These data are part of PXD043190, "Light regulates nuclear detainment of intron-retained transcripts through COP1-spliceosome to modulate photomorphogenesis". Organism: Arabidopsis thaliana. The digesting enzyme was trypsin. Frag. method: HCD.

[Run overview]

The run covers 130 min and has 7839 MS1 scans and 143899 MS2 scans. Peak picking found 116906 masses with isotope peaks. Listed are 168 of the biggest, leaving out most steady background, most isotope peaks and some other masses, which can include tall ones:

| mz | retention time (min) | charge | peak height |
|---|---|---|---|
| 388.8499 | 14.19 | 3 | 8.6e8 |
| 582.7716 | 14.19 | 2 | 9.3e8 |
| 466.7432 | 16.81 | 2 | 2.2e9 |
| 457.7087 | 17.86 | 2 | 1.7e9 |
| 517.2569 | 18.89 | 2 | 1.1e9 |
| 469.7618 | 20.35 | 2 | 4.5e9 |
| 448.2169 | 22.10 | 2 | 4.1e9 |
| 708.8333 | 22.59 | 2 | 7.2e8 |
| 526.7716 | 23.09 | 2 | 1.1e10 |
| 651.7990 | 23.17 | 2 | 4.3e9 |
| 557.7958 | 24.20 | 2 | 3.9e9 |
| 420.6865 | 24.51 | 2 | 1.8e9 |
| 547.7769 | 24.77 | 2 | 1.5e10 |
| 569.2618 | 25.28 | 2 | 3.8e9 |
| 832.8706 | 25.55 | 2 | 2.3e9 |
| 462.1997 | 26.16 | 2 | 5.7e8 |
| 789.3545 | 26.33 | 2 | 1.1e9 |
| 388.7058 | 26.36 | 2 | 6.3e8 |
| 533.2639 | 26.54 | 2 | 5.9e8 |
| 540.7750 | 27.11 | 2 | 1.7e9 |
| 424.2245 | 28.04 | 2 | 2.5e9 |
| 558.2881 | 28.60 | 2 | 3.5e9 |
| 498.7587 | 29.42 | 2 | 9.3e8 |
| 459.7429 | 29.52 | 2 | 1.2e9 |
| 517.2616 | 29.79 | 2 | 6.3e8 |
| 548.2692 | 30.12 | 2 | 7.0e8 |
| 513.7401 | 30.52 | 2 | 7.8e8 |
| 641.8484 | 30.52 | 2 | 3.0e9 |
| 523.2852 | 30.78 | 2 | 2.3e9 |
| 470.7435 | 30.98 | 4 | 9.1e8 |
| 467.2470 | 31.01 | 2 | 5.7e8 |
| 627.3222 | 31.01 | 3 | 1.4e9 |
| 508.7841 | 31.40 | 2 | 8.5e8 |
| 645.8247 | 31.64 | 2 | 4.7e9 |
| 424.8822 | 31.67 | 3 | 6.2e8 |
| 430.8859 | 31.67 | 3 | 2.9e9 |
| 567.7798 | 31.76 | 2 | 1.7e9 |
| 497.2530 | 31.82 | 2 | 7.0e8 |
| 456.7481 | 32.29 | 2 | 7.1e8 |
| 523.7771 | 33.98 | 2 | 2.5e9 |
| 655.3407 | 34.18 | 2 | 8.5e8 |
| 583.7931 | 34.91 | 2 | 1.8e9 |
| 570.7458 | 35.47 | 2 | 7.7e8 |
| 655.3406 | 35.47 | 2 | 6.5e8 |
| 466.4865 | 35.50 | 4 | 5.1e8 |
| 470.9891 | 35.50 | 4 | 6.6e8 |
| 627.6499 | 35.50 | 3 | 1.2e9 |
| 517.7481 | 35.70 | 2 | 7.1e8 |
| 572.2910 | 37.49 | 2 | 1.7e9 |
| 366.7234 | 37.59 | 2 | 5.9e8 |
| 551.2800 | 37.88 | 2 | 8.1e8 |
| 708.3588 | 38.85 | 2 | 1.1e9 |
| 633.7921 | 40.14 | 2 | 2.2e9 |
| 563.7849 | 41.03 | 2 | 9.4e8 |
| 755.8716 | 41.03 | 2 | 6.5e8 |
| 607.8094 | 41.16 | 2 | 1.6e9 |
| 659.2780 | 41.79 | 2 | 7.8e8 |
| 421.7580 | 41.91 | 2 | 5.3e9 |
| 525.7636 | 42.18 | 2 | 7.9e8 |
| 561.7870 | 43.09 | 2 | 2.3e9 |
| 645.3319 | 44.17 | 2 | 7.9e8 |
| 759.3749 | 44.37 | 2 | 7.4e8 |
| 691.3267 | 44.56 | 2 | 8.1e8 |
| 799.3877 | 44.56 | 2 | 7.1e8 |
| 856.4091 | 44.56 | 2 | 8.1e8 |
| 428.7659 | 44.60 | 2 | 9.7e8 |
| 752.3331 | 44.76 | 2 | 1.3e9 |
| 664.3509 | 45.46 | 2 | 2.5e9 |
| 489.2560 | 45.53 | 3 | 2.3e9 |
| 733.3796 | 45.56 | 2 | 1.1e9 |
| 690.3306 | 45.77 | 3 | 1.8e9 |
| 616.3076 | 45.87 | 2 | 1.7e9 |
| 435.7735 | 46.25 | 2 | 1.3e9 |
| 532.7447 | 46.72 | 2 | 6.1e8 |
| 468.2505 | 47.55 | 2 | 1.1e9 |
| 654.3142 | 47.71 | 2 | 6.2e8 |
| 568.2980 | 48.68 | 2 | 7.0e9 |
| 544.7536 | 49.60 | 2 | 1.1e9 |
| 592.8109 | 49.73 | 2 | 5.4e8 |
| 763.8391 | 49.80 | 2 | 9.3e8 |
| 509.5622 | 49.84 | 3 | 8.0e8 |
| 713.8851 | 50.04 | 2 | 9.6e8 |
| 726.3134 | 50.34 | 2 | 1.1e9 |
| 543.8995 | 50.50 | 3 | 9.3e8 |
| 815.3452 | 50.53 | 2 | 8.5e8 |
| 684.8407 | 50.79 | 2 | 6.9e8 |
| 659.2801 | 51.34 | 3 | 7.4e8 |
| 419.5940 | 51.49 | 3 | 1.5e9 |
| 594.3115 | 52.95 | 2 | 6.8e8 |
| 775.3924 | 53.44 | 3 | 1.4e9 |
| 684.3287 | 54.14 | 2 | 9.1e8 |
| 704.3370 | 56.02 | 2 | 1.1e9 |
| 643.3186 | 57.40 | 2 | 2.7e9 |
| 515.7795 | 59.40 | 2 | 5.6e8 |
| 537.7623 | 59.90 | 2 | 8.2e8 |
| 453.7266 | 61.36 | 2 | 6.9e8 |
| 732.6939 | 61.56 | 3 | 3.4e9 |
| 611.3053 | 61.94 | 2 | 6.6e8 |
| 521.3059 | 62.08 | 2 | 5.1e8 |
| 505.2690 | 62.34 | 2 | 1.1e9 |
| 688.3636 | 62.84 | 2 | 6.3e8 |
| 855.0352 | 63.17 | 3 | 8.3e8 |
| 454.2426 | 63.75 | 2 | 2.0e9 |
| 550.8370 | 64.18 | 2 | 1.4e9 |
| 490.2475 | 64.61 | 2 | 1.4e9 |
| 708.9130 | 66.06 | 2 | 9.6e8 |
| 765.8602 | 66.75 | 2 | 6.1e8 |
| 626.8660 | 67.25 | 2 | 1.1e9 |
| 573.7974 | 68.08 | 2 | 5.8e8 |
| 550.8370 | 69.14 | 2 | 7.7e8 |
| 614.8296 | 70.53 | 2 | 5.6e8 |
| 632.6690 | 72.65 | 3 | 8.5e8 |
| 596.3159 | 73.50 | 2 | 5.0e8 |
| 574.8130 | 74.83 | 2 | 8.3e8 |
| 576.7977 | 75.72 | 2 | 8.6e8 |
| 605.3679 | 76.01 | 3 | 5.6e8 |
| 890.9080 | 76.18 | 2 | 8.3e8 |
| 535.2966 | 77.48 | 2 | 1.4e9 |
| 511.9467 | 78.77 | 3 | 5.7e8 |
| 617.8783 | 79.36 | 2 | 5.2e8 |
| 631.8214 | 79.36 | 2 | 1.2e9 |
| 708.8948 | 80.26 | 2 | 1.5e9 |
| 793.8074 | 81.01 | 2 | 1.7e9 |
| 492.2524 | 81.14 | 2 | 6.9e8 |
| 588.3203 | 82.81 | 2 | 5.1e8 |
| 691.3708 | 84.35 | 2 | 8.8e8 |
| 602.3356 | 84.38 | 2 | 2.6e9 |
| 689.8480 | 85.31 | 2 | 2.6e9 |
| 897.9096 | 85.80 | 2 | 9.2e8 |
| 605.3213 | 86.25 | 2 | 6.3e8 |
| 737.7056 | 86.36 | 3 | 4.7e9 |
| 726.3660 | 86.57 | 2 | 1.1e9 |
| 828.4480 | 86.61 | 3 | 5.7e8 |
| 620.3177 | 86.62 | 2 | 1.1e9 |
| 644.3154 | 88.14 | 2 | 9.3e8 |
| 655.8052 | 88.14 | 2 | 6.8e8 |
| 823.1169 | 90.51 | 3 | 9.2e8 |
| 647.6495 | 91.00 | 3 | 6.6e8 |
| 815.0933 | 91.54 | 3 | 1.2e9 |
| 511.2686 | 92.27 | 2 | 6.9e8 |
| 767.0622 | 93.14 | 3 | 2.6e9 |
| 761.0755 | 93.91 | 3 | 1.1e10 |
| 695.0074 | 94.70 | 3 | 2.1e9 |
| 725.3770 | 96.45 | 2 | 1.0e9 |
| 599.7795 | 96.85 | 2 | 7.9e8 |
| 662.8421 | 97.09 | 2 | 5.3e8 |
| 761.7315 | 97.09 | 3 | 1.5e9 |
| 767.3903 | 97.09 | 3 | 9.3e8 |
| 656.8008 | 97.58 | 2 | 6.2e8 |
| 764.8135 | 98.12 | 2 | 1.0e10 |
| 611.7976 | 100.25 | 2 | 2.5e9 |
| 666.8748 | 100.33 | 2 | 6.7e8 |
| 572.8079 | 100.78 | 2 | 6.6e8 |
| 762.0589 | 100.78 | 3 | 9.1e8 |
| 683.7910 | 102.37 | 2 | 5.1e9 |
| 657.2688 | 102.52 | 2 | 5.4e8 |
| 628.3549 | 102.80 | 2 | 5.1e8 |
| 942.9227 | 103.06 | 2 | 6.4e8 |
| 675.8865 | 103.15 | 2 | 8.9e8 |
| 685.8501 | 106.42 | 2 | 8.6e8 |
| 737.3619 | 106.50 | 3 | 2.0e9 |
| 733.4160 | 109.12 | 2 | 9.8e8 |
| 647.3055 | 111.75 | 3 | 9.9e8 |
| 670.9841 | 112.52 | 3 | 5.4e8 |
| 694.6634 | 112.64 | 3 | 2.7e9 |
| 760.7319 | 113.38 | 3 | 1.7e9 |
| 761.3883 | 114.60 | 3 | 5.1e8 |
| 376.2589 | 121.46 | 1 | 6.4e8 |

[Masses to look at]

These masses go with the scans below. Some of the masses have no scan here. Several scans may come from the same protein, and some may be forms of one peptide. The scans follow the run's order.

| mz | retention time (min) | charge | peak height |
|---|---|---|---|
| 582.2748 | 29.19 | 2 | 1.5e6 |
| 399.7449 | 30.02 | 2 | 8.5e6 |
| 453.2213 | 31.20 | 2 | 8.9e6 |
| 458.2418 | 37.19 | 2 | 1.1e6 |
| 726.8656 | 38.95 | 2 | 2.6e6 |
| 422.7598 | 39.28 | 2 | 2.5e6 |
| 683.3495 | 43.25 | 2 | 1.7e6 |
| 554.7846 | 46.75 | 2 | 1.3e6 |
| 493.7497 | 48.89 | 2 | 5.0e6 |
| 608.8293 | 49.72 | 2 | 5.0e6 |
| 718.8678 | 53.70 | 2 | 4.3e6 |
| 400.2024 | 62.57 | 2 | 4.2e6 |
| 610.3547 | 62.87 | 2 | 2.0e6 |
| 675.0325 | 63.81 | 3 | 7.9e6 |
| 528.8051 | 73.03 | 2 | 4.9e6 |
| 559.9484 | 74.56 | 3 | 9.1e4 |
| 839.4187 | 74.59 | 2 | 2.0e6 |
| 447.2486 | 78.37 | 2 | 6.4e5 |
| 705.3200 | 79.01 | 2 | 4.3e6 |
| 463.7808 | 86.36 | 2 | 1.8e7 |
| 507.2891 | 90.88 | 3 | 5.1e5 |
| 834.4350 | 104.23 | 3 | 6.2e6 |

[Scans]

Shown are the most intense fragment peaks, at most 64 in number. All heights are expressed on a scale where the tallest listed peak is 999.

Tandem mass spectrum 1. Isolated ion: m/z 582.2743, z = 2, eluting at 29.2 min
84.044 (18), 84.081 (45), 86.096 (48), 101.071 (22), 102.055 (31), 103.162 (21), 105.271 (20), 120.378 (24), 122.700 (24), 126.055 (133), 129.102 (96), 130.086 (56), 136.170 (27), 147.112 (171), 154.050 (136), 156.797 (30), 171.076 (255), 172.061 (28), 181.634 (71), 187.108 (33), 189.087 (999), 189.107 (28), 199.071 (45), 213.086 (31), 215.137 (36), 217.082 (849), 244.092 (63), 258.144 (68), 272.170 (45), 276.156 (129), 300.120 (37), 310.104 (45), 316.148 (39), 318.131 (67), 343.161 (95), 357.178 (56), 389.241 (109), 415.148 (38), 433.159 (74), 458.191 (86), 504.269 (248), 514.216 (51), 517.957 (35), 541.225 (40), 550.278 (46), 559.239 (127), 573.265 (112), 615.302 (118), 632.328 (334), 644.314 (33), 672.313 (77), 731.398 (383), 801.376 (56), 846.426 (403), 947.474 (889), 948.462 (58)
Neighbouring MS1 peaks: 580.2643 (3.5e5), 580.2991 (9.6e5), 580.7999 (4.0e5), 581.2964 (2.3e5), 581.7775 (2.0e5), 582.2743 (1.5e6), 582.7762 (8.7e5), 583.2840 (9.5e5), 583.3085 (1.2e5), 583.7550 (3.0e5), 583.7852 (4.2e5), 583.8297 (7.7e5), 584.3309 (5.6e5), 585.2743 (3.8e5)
Proposed peptide: SETDVQDIEK - 99%
Labelled peaks:
| m/z | ion |
|---|---|
| 84.044 | imm(E-H2O) |
| 84.081 | imm(K-NH3) |
| 86.096 | imm(L/I) |
| 101.071 | imm(Q) |
| 102.055 | imm(E) |
| 129.102 | y(1)-H2O |
| 130.086 | y(1)-NH3 |
| 147.112 | y(1) |
| 189.087 | a(2) |
| 199.071 | b(2)-H2O |
| 217.082 | b(2) |
| 244.092 | QD internal |
| 258.144 | y(2)-H2O |
| 276.156 | y(2) |
| 300.120 | b(3)-H2O |
| 318.131 | b(3) |
| 343.161 | DVQ internal |
| 357.178 | QDI internal |
| 389.241 | y(3) |
| 415.148 | b(4)-H2O |
| 433.159 | b(4) |
| 458.191 | DVQD internal |
| 504.269 | y(4) |
| 514.216 | b(5)-H2O |
| 615.302 | y(5)-NH3 |
| 632.328 | y(5) |
| 731.398 | y(6) |
| 846.426 | y(7) |
| 947.474 | y(8) |

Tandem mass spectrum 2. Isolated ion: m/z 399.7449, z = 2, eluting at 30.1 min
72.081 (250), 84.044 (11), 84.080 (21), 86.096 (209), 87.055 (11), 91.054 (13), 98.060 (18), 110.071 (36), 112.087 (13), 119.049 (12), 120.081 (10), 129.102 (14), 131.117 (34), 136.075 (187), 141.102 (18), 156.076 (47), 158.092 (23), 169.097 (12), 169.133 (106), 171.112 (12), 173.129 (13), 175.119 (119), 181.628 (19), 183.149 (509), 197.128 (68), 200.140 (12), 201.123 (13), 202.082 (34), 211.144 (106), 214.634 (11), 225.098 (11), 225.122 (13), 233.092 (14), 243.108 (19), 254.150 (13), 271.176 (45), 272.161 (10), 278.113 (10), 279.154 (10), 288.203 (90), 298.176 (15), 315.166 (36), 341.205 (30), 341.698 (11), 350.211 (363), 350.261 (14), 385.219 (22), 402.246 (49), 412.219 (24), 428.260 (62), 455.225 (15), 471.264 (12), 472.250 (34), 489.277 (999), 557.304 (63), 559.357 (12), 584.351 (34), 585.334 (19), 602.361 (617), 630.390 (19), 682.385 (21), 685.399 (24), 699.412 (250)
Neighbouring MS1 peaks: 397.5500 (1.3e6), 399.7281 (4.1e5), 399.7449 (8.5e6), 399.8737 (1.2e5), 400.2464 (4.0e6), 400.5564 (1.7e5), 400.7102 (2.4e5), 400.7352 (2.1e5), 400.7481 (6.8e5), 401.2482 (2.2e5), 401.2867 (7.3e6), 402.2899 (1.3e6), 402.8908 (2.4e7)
Proposed peptide: VPISNIR - 99%
Labelled peaks:
| m/z | ion |
|---|---|
| 72.081 | imm(V) |
| 86.096 | imm(L/I) |
| 87.055 | imm(N) |
| 112.087 | imm(R-NH3) |
| 158.092 | y(1)-NH3 |
| 169.133 | a(2) |
| 173.129 | IS-CO internal |
| 175.119 | y(1) |
| 183.149 | PI-CO internal |
| 197.128 | b(2) |
| 201.123 | IS internal |
| 202.082 | SN internal |
| 211.144 | PI internal |
| 271.176 | y(2)-NH3 |
| 288.203 | y(2) |
| 298.176 | PIS internal |
| 315.166 | ISN internal |
| 341.205 | y(6)-H2O 2+ |
| 341.698 | y(6)-NH3 2+ |
| 350.211 | y(6) 2+ |
| 385.219 | y(3)-NH3 |
| 402.246 | y(3) |
| 412.219 | PISN internal |
| 471.264 | y(4)-H2O |
| 472.250 | y(4)-NH3 |
| 489.277 | y(4) |
| 584.351 | y(5)-H2O |
| 585.334 | y(5)-NH3 |
| 602.361 | y(5) |
| 682.385 | y(6)-NH3 |
| 699.412 | y(6) |

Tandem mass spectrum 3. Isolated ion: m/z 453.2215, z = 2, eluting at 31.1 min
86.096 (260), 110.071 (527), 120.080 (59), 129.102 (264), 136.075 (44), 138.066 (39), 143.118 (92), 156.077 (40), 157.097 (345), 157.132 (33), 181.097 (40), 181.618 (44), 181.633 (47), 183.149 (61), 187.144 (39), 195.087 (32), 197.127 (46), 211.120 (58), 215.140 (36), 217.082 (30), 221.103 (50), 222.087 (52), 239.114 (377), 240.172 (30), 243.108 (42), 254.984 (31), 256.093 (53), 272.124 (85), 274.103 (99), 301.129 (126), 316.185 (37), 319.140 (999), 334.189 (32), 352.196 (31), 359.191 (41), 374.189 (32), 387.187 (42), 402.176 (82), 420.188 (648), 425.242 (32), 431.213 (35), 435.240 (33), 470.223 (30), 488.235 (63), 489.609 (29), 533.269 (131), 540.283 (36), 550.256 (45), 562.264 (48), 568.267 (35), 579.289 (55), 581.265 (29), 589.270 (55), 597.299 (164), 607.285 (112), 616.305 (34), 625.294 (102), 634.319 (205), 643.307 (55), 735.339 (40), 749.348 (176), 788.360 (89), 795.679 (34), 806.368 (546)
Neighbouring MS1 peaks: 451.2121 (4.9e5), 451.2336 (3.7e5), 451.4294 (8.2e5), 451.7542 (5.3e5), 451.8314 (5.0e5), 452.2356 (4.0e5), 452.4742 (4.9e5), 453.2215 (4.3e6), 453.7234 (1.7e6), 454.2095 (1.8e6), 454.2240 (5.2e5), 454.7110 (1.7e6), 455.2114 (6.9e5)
Proposed peptide: VGDTITHY - 99%
Labelled peaks:
| m/z | ion |
|---|---|
| 86.096 | imm(L/I) |
| 110.071 | imm(H) |
| 129.102 | a(2) |
| 136.075 | imm(Y) |
| 157.097 | b(2) |
| 187.144 | TI-CO internal |
| 197.127 | TI-H2O internal |
| 211.120 | TH-CO internal |
| 215.140 | TI internal |
| 217.082 | DT internal |
| 221.103 | TH-H2O internal |
| 239.114 | TH internal |
| 256.093 | GDT-H2O internal |
| 272.124 | b(3) |
| 274.103 | GDT internal |
| 301.129 | y(2)-H2O |
| 316.185 | TIT internal |
| 319.140 | y(2) |
| 334.189 | ITH-H2O internal |
| 352.196 | ITH internal |
| 387.187 | GDTI internal |
| 402.176 | y(3)-H2O |
| 420.188 | y(3) |
| 431.213 | DTIT internal |
| 533.269 | y(4) |
| 616.305 | y(5)-H2O |
| 634.319 | y(5) |
| 749.348 | y(6) |
| 788.360 | y(7)-H2O |
| 806.368 | y(7) |

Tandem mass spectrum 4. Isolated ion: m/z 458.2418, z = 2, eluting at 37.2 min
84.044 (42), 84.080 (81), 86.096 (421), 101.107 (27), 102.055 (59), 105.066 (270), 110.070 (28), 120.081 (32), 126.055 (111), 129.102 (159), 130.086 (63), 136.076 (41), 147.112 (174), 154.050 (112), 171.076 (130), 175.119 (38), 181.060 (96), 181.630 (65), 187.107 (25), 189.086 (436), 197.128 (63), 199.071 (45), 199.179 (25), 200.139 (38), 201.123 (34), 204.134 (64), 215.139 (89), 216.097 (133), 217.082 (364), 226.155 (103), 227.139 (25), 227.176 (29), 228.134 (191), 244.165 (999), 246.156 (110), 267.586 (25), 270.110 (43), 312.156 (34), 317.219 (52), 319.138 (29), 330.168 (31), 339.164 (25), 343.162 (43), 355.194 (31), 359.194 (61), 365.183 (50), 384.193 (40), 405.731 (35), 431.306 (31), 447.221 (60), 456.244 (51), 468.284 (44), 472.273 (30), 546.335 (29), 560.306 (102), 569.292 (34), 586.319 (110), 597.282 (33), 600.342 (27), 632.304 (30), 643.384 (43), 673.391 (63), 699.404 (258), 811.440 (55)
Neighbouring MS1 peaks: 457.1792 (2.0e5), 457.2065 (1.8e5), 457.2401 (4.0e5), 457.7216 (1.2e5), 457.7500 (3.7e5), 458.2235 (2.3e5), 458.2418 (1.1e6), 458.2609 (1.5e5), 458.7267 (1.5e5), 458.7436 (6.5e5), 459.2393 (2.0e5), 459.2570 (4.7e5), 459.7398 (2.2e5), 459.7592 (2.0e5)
Proposed peptide: SELNLDPK - 99%
Labelled peaks:
| m/z | ion |
|---|---|
| 84.044 | imm(E-H2O) |
| 84.080 | imm(K-NH3) |
| 86.096 | imm(L/I) |
| 101.107 | imm(K) |
| 102.055 | imm(E) |
| 129.102 | y(1)-H2O |
| 130.086 | y(1)-NH3 |
| 147.112 | y(1) |
| 189.086 | a(2) |
| 199.071 | b(2)-H2O |
| 200.139 | LN-CO internal |
| 217.082 | b(2) |
| 226.155 | y(2)-H2O |
| 227.139 | y(2)-NH3 |
| 228.134 | LN internal |
| 244.165 | y(2) |
| 312.156 | b(3)-H2O |
| 330.168 | b(3) |
| 343.162 | NLD internal |
| 359.194 | y(3) |
| 456.244 | LNLD internal |
| 472.273 | y(4) |
| 569.292 | y(5)-NH3 |
| 586.319 | y(5) |
| 699.404 | y(6) |

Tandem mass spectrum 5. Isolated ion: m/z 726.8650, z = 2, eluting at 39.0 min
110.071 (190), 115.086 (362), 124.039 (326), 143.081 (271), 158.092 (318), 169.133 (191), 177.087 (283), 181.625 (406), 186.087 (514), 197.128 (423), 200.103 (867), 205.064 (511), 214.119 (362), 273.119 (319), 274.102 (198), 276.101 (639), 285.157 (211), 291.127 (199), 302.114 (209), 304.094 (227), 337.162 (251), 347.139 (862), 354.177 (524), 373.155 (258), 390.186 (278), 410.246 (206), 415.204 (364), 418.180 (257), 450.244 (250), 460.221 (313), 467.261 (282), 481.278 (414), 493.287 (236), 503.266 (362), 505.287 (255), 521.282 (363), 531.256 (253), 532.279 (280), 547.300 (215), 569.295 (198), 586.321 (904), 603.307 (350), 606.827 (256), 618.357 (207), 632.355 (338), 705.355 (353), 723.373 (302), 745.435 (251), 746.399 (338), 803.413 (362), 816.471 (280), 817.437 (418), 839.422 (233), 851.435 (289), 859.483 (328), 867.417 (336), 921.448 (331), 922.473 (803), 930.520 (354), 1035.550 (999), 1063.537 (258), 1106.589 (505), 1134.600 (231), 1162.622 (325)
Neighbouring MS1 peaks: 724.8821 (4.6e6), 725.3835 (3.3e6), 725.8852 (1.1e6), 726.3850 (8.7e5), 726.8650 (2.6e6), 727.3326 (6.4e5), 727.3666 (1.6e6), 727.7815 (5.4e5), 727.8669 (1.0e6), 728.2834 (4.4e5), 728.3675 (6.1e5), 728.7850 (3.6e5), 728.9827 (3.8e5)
Proposed peptide: AAGM[Oxidation]ALAQHPVVNAS - 99%
Labelled peaks:
| m/z | ion |
|---|---|
| 110.071 | imm(H) |
| 115.086 | a(2) |
| 143.081 | b(2) |
| 158.092 | NA-CO internal |
| 169.133 | PV-CO internal |
| 177.087 | y(2) |
| 186.087 | NA internal |
| 197.128 | PV internal |
| 200.103 | b(3) |
| 205.064 | GM[Oxidation] internal |
| 214.119 | VN internal |
| 273.119 | y(3)-H2O |
| 274.102 | y(3)-NH3 |
| 276.101 | AGM[Oxidation] internal |
| 285.157 | VNA internal |
| 291.127 | y(3) |
| 337.162 | AQH internal |
| 347.139 | b(4) |
| 354.177 | b(5)-CH4SO |
| 418.180 | b(5) |
| 450.244 | LAQH internal |
| 467.261 | b(6)-CH4SO |
| 481.278 | PVVNA internal |
| 503.266 | a(6) |
| 531.256 | b(6) |
| 532.279 | b(11) 2+ |
| 569.295 | y(6)-NH3 |
| 586.321 | y(6) |
| 705.355 | y(7)-H2O |
| 723.373 | y(7) |
| 803.413 | b(9)-CH4SO |
| 839.422 | a(9) |
| 851.435 | y(8) |
| 867.417 | b(9) |
| 922.473 | y(9) |
| 1035.550 | y(10) |
| 1063.537 | b(11) |
| 1106.589 | y(11) |
| 1162.622 | b(12) |

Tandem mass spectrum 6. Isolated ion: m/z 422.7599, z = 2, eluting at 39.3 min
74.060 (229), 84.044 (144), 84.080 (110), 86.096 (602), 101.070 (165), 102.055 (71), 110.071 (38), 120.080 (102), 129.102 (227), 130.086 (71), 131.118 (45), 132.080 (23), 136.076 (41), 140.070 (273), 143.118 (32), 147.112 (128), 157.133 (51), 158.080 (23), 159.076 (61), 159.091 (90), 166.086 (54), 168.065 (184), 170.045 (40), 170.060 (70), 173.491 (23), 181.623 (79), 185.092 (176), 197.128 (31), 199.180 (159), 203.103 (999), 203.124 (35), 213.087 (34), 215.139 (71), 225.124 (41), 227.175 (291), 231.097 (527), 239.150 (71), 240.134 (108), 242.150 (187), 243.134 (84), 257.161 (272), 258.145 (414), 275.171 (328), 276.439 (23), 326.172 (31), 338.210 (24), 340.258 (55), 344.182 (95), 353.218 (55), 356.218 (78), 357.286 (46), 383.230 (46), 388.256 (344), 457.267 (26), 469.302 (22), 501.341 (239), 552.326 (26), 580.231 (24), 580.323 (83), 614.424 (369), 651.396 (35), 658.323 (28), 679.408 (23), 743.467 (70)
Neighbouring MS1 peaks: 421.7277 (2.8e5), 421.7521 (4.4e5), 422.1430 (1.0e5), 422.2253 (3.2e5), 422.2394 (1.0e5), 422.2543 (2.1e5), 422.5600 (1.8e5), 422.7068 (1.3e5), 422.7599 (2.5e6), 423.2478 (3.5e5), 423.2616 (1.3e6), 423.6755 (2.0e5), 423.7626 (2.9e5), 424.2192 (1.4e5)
Proposed peptide: TELLIQK - 98%
Labelled peaks:
| m/z | ion |
|---|---|
| 74.060 | a(1) |
| 84.044 | imm(E-H2O) |
| 84.080 | imm(K-NH3) |
| 86.096 | imm(L/I) |
| 101.070 | imm(Q) |
| 102.055 | imm(E) |
| 129.102 | y(1)-H2O |
| 130.086 | y(1)-NH3 |
| 147.112 | y(1) |
| 199.180 | LL-CO internal |
| 203.103 | a(2) |
| 213.087 | b(2)-H2O |
| 215.139 | EL-CO internal |
| 225.124 | EL-H2O internal |
| 227.175 | LL internal |
| 231.097 | b(2) |
| 242.150 | IQ internal |
| 243.134 | EL internal |
| 257.161 | y(2)-H2O |
| 258.145 | y(2)-NH3 |
| 275.171 | y(2) |
| 326.172 | b(3)-H2O |
| 338.210 | ELL-H2O internal |
| 340.258 | LLI internal |
| 344.182 | b(3) |
| 356.218 | ELL internal |
| 388.256 | y(3) |
| 457.267 | b(4) |
| 469.302 | ELLI internal |
| 501.341 | y(4) |
| 614.424 | y(5) |
| 743.467 | y(6) |

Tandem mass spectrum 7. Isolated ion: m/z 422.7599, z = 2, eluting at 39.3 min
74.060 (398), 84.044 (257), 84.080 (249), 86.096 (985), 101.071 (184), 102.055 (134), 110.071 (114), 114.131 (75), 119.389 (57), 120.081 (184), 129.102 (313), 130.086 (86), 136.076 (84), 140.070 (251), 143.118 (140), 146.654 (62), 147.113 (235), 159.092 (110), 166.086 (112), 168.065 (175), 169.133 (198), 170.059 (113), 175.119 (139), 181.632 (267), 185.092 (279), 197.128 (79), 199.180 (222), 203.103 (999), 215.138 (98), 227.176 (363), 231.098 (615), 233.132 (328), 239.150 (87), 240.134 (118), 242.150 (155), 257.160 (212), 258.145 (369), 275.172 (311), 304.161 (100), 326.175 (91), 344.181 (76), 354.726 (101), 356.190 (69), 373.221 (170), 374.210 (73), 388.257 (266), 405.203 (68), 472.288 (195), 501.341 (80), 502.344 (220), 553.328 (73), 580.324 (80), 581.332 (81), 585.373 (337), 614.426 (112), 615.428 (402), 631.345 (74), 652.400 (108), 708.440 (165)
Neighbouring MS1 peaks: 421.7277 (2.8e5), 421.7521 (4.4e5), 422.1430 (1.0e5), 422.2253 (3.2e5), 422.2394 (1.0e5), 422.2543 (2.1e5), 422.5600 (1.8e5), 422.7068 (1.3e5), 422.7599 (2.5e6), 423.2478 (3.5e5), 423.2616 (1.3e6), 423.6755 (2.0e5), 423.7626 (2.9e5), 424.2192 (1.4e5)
Same precursor as scan 6 and at about the same time. The peaks in common include that scan's b(2), b(3), y(1), y(2), y(3), y(4) and y(5).
Proposed peptide: TELLIQK - 95%
Labelled peaks:
| m/z | ion |
|---|---|
| 74.060 | a(1) |
| 84.044 | imm(E-H2O) |
| 84.080 | imm(K-NH3) |
| 86.096 | imm(L/I) |
| 101.071 | imm(Q) |
| 102.055 | imm(E) |
| 129.102 | y(1)-H2O |
| 130.086 | y(1)-NH3 |
| 147.113 | y(1) |
| 203.103 | a(2) |
| 231.098 | b(2) |
| 257.160 | y(2)-H2O |
| 258.145 | y(2)-NH3 |
| 275.172 | y(2) |
| 326.175 | b(3)-H2O |
| 344.181 | b(3) |
| 388.257 | y(3) |
| 501.341 | y(4) |
| 614.426 | y(5) |

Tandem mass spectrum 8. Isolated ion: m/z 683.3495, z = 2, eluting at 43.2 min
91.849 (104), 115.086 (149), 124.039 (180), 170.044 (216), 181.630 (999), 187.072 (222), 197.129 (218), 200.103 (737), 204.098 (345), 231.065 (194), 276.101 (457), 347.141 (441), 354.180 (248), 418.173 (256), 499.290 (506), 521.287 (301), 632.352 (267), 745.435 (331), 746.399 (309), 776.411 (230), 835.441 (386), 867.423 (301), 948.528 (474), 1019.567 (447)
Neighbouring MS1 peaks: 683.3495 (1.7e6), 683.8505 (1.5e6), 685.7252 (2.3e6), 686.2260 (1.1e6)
Compared with scan 5, the neutral mass is about 87.03 Da lighter. Shared peaks include scan 5's b(3), b(4), b(5) and b(9). Moved by the same mass: that scan's y(3) to 204.098 (y(2) here), y(6) to 499.290 (y(5) here), y(9) to 835.441 (y(8) here), y(10) to 948.528 (y(9) here), y(11) to 1019.567 (y(10) here).
Proposed peptide: AAGM[Oxidation]ALAQHPVVNA - 90%
Labelled peaks:
| m/z | ion |
|---|---|
| 115.086 | a(2) |
| 187.072 | y(2)-NH3 |
| 197.129 | PV internal |
| 200.103 | b(3) |
| 204.098 | y(2) |
| 276.101 | AGM[Oxidation] internal |
| 347.141 | b(4) |
| 354.180 | b(5)-CH4SO |
| 418.173 | b(5) |
| 499.290 | y(5) |
| 835.441 | y(8) |
| 867.423 | b(9) |
| 948.528 | y(9) |
| 1019.567 | y(10) |

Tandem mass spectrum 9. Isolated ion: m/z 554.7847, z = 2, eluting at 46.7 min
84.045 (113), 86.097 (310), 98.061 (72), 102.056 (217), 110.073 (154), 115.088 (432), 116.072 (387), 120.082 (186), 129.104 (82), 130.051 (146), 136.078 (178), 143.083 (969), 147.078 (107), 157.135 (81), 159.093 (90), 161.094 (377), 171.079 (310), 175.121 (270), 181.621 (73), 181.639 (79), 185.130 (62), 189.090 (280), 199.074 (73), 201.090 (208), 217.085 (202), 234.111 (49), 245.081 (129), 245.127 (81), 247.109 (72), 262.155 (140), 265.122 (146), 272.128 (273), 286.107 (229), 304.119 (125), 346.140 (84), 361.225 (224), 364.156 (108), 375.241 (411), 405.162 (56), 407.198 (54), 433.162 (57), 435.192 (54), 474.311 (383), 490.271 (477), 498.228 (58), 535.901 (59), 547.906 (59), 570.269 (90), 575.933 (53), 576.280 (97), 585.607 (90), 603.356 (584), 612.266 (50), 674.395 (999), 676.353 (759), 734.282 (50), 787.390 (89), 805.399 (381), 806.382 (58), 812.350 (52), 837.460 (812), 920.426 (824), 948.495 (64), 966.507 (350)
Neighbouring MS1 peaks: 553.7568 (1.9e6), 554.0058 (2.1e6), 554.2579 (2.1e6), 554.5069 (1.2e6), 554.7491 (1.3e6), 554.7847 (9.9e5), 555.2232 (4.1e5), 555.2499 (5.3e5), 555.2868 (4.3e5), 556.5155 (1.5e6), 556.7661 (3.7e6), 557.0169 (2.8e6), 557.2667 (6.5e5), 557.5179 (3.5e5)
Proposed peptide: AAEYAEISVR - 98%
Labelled peaks:
| m/z | ion |
|---|---|
| 84.045 | imm(E-H2O) |
| 86.097 | imm(L/I) |
| 102.056 | imm(E) |
| 115.088 | a(2) |
| 136.078 | imm(Y) |
| 143.083 | b(2) |
| 175.121 | y(1) |
| 201.090 | AE internal |
| 272.128 | b(3) |
| 361.225 | y(3) |
| 364.156 | AEY internal |
| 407.198 | a(4) |
| 435.192 | b(4) |
| 474.311 | y(4) |
| 603.356 | y(5) |
| 674.395 | y(6) |
| 837.460 | y(7) |
| 948.495 | y(8)-H2O |
| 966.507 | y(8) |

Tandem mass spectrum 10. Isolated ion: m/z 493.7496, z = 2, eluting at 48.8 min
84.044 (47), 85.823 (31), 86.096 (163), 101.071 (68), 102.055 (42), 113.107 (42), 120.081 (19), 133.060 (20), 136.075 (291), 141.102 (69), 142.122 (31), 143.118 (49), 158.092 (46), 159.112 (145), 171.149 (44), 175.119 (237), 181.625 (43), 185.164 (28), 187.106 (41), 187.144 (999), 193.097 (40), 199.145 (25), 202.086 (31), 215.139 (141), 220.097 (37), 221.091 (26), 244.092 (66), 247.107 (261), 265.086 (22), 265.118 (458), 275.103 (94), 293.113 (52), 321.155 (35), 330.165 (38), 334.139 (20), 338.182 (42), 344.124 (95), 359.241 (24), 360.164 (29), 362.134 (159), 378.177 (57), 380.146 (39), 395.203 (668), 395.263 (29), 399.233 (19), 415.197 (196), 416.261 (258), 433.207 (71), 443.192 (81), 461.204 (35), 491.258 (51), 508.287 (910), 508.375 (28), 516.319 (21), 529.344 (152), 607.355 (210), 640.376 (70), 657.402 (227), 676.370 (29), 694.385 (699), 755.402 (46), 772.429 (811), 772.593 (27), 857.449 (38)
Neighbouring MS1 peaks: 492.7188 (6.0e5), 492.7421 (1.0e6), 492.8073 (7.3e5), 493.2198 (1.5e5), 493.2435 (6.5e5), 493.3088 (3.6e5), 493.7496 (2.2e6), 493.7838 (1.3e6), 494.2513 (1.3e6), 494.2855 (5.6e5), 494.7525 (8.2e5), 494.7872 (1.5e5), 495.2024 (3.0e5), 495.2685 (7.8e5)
Proposed peptide: EYSVIGYR - 99%
Labelled peaks:
| m/z | ion |
|---|---|
| 84.044 | imm(E-H2O) |
| 86.096 | imm(L/I) |
| 102.055 | a(1) |
| 136.075 | imm(Y) |
| 158.092 | y(1)-NH3 |
| 159.112 | SV-CO internal |
| 175.119 | y(1) |
| 187.106 | SV internal |
| 193.097 | GY-CO internal |
| 221.091 | GY internal |
| 265.118 | a(2) |
| 275.103 | b(2)-H2O |
| 293.113 | b(2) |
| 321.155 | y(2)-NH3 |
| 338.182 | y(2) |
| 362.134 | b(3)-H2O |
| 378.177 | y(3)-NH3 |
| 380.146 | b(3) |
| 395.203 | y(3) |
| 461.204 | b(4)-H2O |
| 491.258 | y(4)-NH3 |
| 508.287 | y(4) |
| 607.355 | y(5) |
| 676.370 | y(6)-H2O |
| 694.385 | y(6) |
| 857.449 | y(7) |

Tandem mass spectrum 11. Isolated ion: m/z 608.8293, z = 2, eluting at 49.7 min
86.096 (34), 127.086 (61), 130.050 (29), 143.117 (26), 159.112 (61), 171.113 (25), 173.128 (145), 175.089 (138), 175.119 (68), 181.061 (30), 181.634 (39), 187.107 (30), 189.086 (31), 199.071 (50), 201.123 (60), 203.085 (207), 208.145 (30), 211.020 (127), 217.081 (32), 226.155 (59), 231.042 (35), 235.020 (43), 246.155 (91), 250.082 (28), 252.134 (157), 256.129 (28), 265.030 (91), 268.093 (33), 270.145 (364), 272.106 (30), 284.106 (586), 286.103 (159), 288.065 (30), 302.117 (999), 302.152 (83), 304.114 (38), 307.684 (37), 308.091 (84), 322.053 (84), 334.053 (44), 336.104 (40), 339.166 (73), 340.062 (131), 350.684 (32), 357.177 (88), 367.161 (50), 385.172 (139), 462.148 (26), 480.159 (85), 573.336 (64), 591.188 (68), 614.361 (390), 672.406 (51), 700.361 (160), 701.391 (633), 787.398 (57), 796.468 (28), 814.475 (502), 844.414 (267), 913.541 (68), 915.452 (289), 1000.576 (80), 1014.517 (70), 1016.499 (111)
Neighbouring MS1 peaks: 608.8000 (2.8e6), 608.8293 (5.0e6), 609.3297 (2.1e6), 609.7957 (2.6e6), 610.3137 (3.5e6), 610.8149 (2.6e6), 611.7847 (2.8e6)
Proposed peptide: ESSVLSPTLQR - 99%
Labelled peaks:
| m/z | ion |
|---|---|
| 86.096 | imm(L/I) |
| 175.119 | y(1) |
| 189.086 | a(2) |
| 199.071 | b(2)-H2O |
| 217.081 | b(2) |
| 286.103 | b(3)-H2O |
| 304.114 | b(3) |
| 307.684 | y(5) 2+ |
| 385.172 | b(4)-H2O |
| 614.361 | y(5) |
| 701.391 | y(6) |
| 796.468 | y(7)-H2O |
| 814.475 | y(7) |
| 913.541 | y(8) |
| 1000.576 | y(9) |
Probably co-isolated: AMVAGSPLEDAR, charge 2, m/z 608.80; its peaks: b(2) 203.085, y(2) 246.155, b(3) 302.152, y(6) 700.361, y(8) 844.414, y(9) 915.452, y(10) 1014.517

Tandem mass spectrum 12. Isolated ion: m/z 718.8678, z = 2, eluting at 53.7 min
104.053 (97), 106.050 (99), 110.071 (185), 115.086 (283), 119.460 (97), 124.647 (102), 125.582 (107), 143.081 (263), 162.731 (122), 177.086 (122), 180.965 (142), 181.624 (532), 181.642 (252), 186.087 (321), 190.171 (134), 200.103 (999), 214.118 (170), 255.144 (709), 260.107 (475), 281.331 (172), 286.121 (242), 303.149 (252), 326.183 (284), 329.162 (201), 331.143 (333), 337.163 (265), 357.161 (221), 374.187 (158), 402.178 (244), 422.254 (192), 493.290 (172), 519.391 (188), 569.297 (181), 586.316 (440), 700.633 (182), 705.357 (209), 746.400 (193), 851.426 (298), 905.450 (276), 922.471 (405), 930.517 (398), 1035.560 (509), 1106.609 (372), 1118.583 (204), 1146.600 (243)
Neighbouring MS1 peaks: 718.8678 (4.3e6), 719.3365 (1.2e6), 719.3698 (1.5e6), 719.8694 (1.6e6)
Relative to scan 5, the neutral mass is about 15.99 Da lighter. The peaks in common include scan 5's b(2), b(3), y(2), y(6), y(9), y(10) and y(11). Moved by the same mass: that scan's b(4) to 331.143, b(5) to 402.178, b(9) to 851.426.
Proposed peptide: AAGMALAQHPVVNAS - 99%
Labelled peaks:
| m/z | ion |
|---|---|
| 104.053 | imm(M) |
| 106.050 | y(1) |
| 110.071 | imm(H) |
| 115.086 | a(2) |
| 143.081 | b(2) |
| 177.086 | y(2) |
| 186.087 | NA internal |
| 200.103 | b(3) |
| 214.118 | VN internal |
| 260.107 | AGM internal |
| 303.149 | a(4) |
| 331.143 | b(4) |
| 337.163 | AQH internal |
| 374.187 | a(5) |
| 402.178 | b(5) |
| 569.297 | y(6)-NH3 |
| 586.316 | y(6) |
| 705.357 | y(7)-H2O |
| 851.426 | b(9) |
| 905.450 | y(9)-NH3 |
| 922.471 | y(9) |
| 1035.560 | y(10) |
| 1106.609 | y(11) |
| 1146.600 | b(12) |

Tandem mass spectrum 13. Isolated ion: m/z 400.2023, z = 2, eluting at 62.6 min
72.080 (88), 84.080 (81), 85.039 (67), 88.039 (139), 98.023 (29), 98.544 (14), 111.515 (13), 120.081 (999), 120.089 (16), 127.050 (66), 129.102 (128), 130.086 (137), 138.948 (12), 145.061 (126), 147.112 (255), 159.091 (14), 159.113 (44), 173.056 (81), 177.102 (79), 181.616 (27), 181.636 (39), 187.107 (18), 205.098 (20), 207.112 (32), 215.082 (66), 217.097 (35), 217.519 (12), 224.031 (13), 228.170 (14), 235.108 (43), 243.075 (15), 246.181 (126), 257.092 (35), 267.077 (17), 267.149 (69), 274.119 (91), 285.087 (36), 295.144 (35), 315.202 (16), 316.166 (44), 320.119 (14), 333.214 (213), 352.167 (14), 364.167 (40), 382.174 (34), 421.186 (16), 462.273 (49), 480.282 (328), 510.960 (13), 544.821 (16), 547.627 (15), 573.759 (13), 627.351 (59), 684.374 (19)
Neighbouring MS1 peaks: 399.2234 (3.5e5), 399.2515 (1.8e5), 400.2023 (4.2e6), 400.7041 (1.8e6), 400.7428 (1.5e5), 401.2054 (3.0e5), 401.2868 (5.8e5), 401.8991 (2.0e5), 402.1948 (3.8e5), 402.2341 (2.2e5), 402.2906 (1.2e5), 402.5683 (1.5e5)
Proposed peptide: DGFFSVK - 99%
Labelled peaks:
| m/z | ion |
|---|---|
| 72.080 | imm(V) |
| 84.080 | imm(K-NH3) |
| 88.039 | a(1) |
| 120.081 | imm(F) |
| 129.102 | y(1)-H2O |
| 130.086 | y(1)-NH3 |
| 145.061 | a(2) |
| 147.112 | y(1) |
| 159.113 | SV-CO internal |
| 173.056 | b(2) |
| 177.102 | GF-CO internal |
| 187.107 | SV internal |
| 205.098 | GF internal |
| 207.112 | FS-CO internal |
| 217.097 | FS-H2O internal |
| 228.170 | y(2)-H2O |
| 235.108 | FS internal |
| 246.181 | y(2) |
| 267.149 | FF-CO internal |
| 295.144 | FF internal |
| 315.202 | y(3)-H2O |
| 333.214 | y(3) |
| 352.167 | GFF internal |
| 364.167 | FFS-H2O internal |
| 382.174 | FFS internal |
| 462.273 | y(4)-H2O |
| 480.282 | y(4) |
| 627.351 | y(5) |
| 684.374 | y(6) |

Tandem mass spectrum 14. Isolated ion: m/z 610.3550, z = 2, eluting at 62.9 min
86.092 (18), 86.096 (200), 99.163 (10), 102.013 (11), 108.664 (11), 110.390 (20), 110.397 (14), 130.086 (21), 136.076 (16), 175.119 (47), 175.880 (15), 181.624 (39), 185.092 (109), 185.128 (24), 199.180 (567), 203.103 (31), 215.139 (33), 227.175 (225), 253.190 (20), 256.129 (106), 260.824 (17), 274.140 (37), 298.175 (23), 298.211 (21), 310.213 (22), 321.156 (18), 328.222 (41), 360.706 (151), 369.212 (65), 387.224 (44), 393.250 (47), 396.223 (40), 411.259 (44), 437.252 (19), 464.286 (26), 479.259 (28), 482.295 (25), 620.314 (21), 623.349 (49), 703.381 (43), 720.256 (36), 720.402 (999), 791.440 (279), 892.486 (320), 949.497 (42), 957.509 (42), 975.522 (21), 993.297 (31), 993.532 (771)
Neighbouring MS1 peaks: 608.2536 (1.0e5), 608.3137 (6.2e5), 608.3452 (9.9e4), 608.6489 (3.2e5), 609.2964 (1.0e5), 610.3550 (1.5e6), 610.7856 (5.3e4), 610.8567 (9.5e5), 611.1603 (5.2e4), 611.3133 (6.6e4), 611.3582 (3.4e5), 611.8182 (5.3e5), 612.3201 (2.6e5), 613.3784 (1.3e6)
Proposed peptide: LITTAPSVVYR - 99%
Labelled peaks:
| m/z | ion |
|---|---|
| 86.096 | imm(L/I) |
| 136.076 | imm(Y) |
| 175.119 | y(1) |
| 185.092 | PS internal |
| 199.180 | a(2) |
| 203.103 | TT internal |
| 215.139 | IT internal |
| 227.175 | b(2) |
| 256.129 | APS internal |
| 274.140 | TTA internal |
| 310.213 | b(3)-H2O |
| 321.156 | y(2)-NH3 |
| 328.222 | b(3) |
| 360.706 | y(6) 2+ |
| 387.224 | ITTA internal |
| 396.223 | y(7) 2+ |
| 411.259 | b(4)-H2O |
| 437.252 | y(3) |
| 482.295 | b(5)-H2O |
| 623.349 | y(5) |
| 703.381 | y(6)-NH3 |
| 720.402 | y(6) |
| 791.440 | y(7) |
| 892.486 | y(8) |
| 975.522 | y(9)-H2O |
| 993.532 | y(9) |

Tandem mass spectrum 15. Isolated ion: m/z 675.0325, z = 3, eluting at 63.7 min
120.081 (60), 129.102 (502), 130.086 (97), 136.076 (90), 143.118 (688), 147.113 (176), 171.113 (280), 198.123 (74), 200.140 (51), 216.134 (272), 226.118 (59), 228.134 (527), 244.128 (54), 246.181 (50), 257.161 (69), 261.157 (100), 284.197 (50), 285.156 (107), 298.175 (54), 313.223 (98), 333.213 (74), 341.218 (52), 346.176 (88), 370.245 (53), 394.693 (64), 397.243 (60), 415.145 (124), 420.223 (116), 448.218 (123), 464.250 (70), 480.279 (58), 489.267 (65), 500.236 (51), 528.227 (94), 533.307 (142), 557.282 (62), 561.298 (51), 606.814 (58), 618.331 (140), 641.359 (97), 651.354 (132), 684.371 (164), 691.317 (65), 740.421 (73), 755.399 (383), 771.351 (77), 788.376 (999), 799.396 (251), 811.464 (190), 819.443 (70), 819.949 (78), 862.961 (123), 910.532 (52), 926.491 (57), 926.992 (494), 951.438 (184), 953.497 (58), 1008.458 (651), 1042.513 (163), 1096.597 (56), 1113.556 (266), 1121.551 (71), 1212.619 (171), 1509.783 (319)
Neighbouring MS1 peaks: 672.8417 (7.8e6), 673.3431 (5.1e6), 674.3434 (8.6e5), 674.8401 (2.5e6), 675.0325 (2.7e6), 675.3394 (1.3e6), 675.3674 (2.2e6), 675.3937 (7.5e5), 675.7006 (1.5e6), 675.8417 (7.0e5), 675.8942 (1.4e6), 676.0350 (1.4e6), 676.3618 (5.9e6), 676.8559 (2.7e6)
Relative to scan 13, the neutral mass is about 1223.69 Da heavier. The peaks in common include scan 13's y(1), y(2), y(3), y(4) and y(6).
Proposed peptide: AVGASKPTVVADKDGFFSVK - 99%
Labelled peaks:
| m/z | ion |
|---|---|
| 120.081 | imm(F) |
| 129.102 | y(1)-H2O |
| 130.086 | y(1)-NH3 |
| 143.118 | a(2) |
| 147.113 | y(1) |
| 171.113 | b(2) |
| 198.123 | SK-H2O internal |
| 200.140 | a(3) |
| 216.134 | SK internal |
| 228.134 | b(3) |
| 244.128 | DK internal |
| 246.181 | y(2) |
| 298.175 | PTV internal |
| 333.213 | y(3) |
| 397.243 | PTVV internal |
| 448.218 | KDGF internal |
| 464.250 | y(8) 2+ |
| 480.279 | y(4) |
| 557.282 | y(10) 2+ |
| 606.814 | y(11) 2+ |
| 618.331 | y(18) 3+ |
| 651.354 | y(19) 3+ |
| 684.371 | y(6) |
| 755.399 | y(14) 2+ |
| 799.396 | y(7) |
| 811.464 | b(9) |
| 819.443 | y(15) 2+ |
| 819.949 | y(15) 2+ isotope |
| 862.961 | y(16) 2+ |
| 910.532 | b(10) |
| 926.992 | y(18) 2+ |
| 1042.513 | y(9) |
| 1096.597 | b(12) |
| 1113.556 | y(10) |
| 1212.619 | y(11) |
| 1509.783 | y(14) |

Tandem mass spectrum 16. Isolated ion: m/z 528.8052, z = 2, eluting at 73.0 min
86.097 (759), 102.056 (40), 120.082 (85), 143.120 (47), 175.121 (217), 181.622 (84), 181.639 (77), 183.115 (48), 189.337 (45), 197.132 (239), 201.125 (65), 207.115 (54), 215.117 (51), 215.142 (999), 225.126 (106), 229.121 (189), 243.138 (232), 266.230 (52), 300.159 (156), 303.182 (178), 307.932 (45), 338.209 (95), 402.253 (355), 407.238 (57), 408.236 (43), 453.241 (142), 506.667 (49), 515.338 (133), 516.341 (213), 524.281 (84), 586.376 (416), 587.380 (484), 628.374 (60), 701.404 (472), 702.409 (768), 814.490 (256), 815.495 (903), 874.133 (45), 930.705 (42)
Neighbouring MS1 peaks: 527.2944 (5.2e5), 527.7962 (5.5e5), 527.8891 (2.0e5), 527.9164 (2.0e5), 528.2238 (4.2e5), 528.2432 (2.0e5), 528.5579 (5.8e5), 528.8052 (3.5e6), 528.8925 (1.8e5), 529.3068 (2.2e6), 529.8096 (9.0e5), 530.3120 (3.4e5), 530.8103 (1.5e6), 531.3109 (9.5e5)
Proposed peptide: EILDAIVQR - 99%
Labelled peaks:
| m/z | ion |
|---|---|
| 86.097 | imm(L/I) |
| 102.056 | a(1) |
| 175.121 | y(1) |
| 201.125 | LD-CO internal |
| 215.142 | a(2) |
| 225.126 | b(2)-H2O |
| 229.121 | LD internal |
| 243.138 | b(2) |
| 300.159 | LDA internal |
| 303.182 | y(2) |
| 338.209 | b(3)-H2O |
| 402.253 | y(3) |
| 453.241 | b(4)-H2O |
| 515.338 | y(4) |
| 524.281 | b(5)-H2O |
| 586.376 | y(5) |
| 701.404 | y(6) |
| 814.490 | y(7) |

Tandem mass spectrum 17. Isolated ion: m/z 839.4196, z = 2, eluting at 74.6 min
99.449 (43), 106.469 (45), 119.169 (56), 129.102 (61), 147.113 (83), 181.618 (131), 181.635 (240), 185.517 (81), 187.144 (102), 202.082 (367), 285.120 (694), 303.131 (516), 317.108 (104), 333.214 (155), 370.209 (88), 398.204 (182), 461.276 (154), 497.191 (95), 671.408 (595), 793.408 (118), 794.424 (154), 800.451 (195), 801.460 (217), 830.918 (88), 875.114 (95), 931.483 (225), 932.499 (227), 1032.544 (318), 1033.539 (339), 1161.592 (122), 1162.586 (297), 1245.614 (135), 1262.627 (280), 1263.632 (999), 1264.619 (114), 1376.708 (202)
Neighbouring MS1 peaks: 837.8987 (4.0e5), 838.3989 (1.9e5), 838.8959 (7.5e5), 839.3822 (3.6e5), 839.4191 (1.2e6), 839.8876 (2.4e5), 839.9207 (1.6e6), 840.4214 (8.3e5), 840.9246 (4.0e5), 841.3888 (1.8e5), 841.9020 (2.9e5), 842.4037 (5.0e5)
Proposed peptide: SNTITETMEPLGASVK - 99%
Labelled peaks:
| m/z | ion |
|---|---|
| 129.102 | y(1)-H2O |
| 147.113 | y(1) |
| 202.082 | b(2) |
| 285.120 | b(3)-H2O |
| 303.131 | b(3) |
| 333.214 | y(3) |
| 398.204 | b(4)-H2O |
| 461.276 | y(5) |
| 671.408 | y(7) |
| 800.451 | y(8) |
| 830.918 | precursor-NH3 2+ |
| 931.483 | y(9) |
| 1032.544 | y(10) |
| 1033.539 | y(10) isotope |
| 1161.592 | y(11) |
| 1245.614 | y(12)-NH3 |
| 1262.627 | y(12) |

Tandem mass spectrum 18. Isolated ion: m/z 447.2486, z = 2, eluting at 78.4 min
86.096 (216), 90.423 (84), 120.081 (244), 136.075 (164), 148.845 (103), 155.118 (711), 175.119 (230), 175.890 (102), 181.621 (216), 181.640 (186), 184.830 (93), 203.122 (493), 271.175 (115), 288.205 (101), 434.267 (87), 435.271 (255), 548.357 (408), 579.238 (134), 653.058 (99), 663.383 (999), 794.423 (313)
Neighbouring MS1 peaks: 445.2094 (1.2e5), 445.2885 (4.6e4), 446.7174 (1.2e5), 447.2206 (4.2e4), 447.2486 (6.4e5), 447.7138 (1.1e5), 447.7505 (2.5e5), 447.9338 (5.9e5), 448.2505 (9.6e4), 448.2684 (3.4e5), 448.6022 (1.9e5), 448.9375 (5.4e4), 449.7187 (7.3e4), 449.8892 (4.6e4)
Proposed peptide: VMDIFIR - 99%
Labelled peaks:
| m/z | ion |
|---|---|
| 86.096 | imm(L/I) |
| 120.081 | imm(F) |
| 175.119 | y(1) |
| 203.122 | a(2) |
| 271.175 | y(2)-NH3 |
| 288.205 | y(2) |
| 435.271 | y(3) |
| 548.357 | y(4) |
| 663.383 | y(5) |
| 794.423 | y(6) |

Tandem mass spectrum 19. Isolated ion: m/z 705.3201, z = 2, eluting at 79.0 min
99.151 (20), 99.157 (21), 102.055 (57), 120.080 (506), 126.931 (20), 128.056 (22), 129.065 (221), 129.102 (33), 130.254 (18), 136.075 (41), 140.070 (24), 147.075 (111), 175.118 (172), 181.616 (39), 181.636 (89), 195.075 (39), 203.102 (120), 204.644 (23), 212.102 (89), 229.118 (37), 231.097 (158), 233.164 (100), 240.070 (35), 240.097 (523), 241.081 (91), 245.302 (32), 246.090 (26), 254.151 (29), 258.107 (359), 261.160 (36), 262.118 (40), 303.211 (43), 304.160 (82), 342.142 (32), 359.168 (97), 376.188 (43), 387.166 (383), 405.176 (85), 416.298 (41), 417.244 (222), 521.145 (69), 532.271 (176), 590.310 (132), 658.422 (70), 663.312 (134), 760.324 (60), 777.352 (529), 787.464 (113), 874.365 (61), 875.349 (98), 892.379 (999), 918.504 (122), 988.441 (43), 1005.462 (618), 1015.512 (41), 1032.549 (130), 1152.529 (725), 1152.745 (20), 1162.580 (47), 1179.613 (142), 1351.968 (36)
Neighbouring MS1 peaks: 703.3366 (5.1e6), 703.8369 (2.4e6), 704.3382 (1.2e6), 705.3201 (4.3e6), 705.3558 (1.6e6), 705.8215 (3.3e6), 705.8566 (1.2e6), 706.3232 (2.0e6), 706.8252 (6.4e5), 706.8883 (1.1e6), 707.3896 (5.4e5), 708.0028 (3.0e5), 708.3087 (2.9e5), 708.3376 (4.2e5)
Proposed peptide: EQFLDNMDLER - 99%
Labelled peaks:
| m/z | ion |
|---|---|
| 102.055 | a(1) |
| 120.080 | imm(F) |
| 175.118 | y(1) |
| 229.118 | LD internal |
| 233.164 | FL-CO internal |
| 240.097 | b(2)-H2O |
| 241.081 | b(2)-NH3 |
| 246.090 | NM internal |
| 258.107 | b(2) |
| 261.160 | FL internal |
| 304.160 | y(2) |
| 376.188 | FLD internal |
| 387.166 | b(3)-H2O |
| 405.176 | b(3) |
| 417.244 | y(3) |
| 532.271 | y(4) |
| 663.312 | y(5) |
| 760.324 | y(6)-NH3 |
| 777.352 | y(6) |
| 874.365 | y(7)-H2O |
| 875.349 | y(7)-NH3 |
| 892.379 | y(7) |
| 988.441 | y(8)-NH3 |
| 1005.462 | y(8) |
| 1152.529 | y(9) |

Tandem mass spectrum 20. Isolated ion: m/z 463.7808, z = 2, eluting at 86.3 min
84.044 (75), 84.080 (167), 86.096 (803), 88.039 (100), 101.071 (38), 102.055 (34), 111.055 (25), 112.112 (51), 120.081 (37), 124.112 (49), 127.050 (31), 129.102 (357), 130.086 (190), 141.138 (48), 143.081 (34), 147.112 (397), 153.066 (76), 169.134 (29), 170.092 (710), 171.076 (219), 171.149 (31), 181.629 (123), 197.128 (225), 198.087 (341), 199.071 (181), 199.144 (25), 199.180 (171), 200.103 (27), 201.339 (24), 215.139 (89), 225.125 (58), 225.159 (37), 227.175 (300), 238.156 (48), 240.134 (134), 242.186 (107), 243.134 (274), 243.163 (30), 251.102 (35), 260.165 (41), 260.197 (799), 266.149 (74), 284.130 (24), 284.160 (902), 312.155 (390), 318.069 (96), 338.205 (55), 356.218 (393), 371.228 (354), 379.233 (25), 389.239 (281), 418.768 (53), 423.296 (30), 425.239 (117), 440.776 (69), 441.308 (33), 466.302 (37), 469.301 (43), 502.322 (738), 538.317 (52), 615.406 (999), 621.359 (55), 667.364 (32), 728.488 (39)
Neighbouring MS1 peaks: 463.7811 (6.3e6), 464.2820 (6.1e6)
Proposed peptide: [Gln->pyro-Glu]-QLLSEILK - 35% or [Gln->pyro-Glu]-QLLSIELK - 15% or something unlisted - 50%
Labelled peaks (best match):
| m/z | ion |
|---|---|
| 84.044 | a(1) |
| 84.080 | imm(K-NH3) |
| 86.096 | imm(L/I) |
| 101.071 | imm(Q) |
| 102.055 | imm(E) |
| 129.102 | y(1)-H2O |
| 130.086 | y(1)-NH3 |
| 147.112 | y(1) |
| 197.128 | a(2) |
| 225.125 | b(2) |
| 242.186 | y(2)-H2O |
| 260.197 | y(2) |
| 338.205 | b(3) |
| 356.218 | EIL internal |
| 425.239 | b(4) |
| 502.322 | y(4) |
| 667.364 | b(6) |

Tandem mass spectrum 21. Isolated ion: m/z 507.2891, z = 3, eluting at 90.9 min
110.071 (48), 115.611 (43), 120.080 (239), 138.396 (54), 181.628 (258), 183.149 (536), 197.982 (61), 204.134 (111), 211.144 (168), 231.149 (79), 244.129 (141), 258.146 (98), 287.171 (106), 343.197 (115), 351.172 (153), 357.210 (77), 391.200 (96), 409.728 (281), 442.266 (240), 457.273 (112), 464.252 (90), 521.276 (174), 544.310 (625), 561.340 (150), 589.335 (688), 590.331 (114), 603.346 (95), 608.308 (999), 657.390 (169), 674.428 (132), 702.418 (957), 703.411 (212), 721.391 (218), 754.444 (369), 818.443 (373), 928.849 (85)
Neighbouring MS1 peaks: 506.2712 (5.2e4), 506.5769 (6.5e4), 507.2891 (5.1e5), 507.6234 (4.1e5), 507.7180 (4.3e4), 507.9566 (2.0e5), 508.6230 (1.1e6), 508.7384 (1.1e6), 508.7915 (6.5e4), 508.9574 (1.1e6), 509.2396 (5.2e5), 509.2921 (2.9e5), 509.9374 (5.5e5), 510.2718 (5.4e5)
Proposed peptide: KDVVFLPISGLM[Oxidation]GK - 99%
Labelled peaks:
| m/z | ion |
|---|---|
| 120.080 | imm(F) |
| 183.149 | LP-CO internal |
| 204.134 | y(2) |
| 211.144 | LP internal |
| 244.129 | b(2) |
| 258.146 | ISG internal |
| 287.171 | y(3)-CH4SO |
| 343.197 | b(3) |
| 351.172 | y(3) |
| 409.728 | y(8) 2+ |
| 442.266 | b(4) |
| 457.273 | y(5)-CH4SO |
| 464.252 | y(4) |
| 521.276 | y(5) |
| 544.310 | y(6)-CH4SO |
| 561.340 | a(5) |
| 589.335 | b(5) |
| 608.308 | y(6) |
| 657.390 | y(7)-CH4SO |
| 674.428 | a(6) |
| 702.418 | b(6) |
| 721.391 | y(7) |
| 754.444 | y(8)-CH4SO |
| 818.443 | y(8) |

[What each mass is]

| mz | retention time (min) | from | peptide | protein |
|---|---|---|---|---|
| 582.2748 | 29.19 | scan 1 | SETDVQDIEK | ERDJ2B |
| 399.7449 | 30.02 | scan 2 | VPISNIR | At5g08650 |
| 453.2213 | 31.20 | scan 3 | VGDTITHY | At5g08650 |
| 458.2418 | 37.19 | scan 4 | SELNLDPK | ERDJ2B |
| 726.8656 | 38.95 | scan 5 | AAGM[Oxidation]ALAQHPVVNAS | LTA2 |
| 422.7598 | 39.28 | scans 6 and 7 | TELLIQK | ERDJ2B (or a close relative) |
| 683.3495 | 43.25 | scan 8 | AAGM[Oxidation]ALAQHPVVNA | LTA2 |
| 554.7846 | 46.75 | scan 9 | AAEYAEISVR | ERDJ2B |
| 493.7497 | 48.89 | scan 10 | EYSVIGYR | At5g08650 |
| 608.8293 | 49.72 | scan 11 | ESSVLSPTLQR | ERDJ2B |
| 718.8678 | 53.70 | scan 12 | AAGMALAQHPVVNAS | LTA2 |
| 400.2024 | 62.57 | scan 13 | DGFFSVK | LTA2 |
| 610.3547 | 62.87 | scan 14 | LITTAPSVVYR | At5g08650 |
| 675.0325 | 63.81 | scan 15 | AVGASKPTVVADKDGFFSVK | LTA2 |
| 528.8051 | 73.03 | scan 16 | EILDAIVQR | At5g08650 |
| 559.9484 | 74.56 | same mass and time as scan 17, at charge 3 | SNTITETMEPLGASVK | ERDJ2B |
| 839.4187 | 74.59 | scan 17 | SNTITETMEPLGASVK | ERDJ2B |
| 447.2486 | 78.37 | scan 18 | VMDIFIR | ERDJ2B |
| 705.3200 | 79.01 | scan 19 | EQFLDNMDLER | At5g08650 |
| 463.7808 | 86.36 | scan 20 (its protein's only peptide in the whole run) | [Gln->pyro-Glu]-QLLSEILK (only a guess) | ADP-ribosyl cyclase/cyclic ADP-ribose hydrolase (A0A5S9YAD9), if the peptide is right (rests on one peptide) |
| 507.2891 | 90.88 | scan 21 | KDVVFLPISGLM[Oxidation]GK | T10O22.4 (Q9LM39) |
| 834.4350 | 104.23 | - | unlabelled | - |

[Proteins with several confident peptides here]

- Scans 1, 4, 6, 7, 9, 11, 17 and 18: 7 peptides of DnaJ protein ERDJ2B (ERDJ2B, F4JIN3). These scans cover residues 245-261, 277-284, 303-309, 314-324, 431-440 and 529-544 of its 661 residues. 1 of the peptides could also come from a close relative.
- Scans 2, 3, 10, 14, 16 and 19: 6 peptides of Translation factor GUF1 homolog, chloroplastic (At5g08650, Q9FNM5). These scans cover residues 81-87, 120-130, 252-260, 351-358, 444-454 and 551-558 of its 681 residues.
- Scans 5, 8, 12, 13 and 15: 4 peptides of Dihydrolipoyllysine-residue acetyltransferase component 4 of pyruvate dehydrogenase complex, chloroplastic (LTA2, Q9SQI8). These scans cover residues 316-330 and 423-442 of its 480 residues.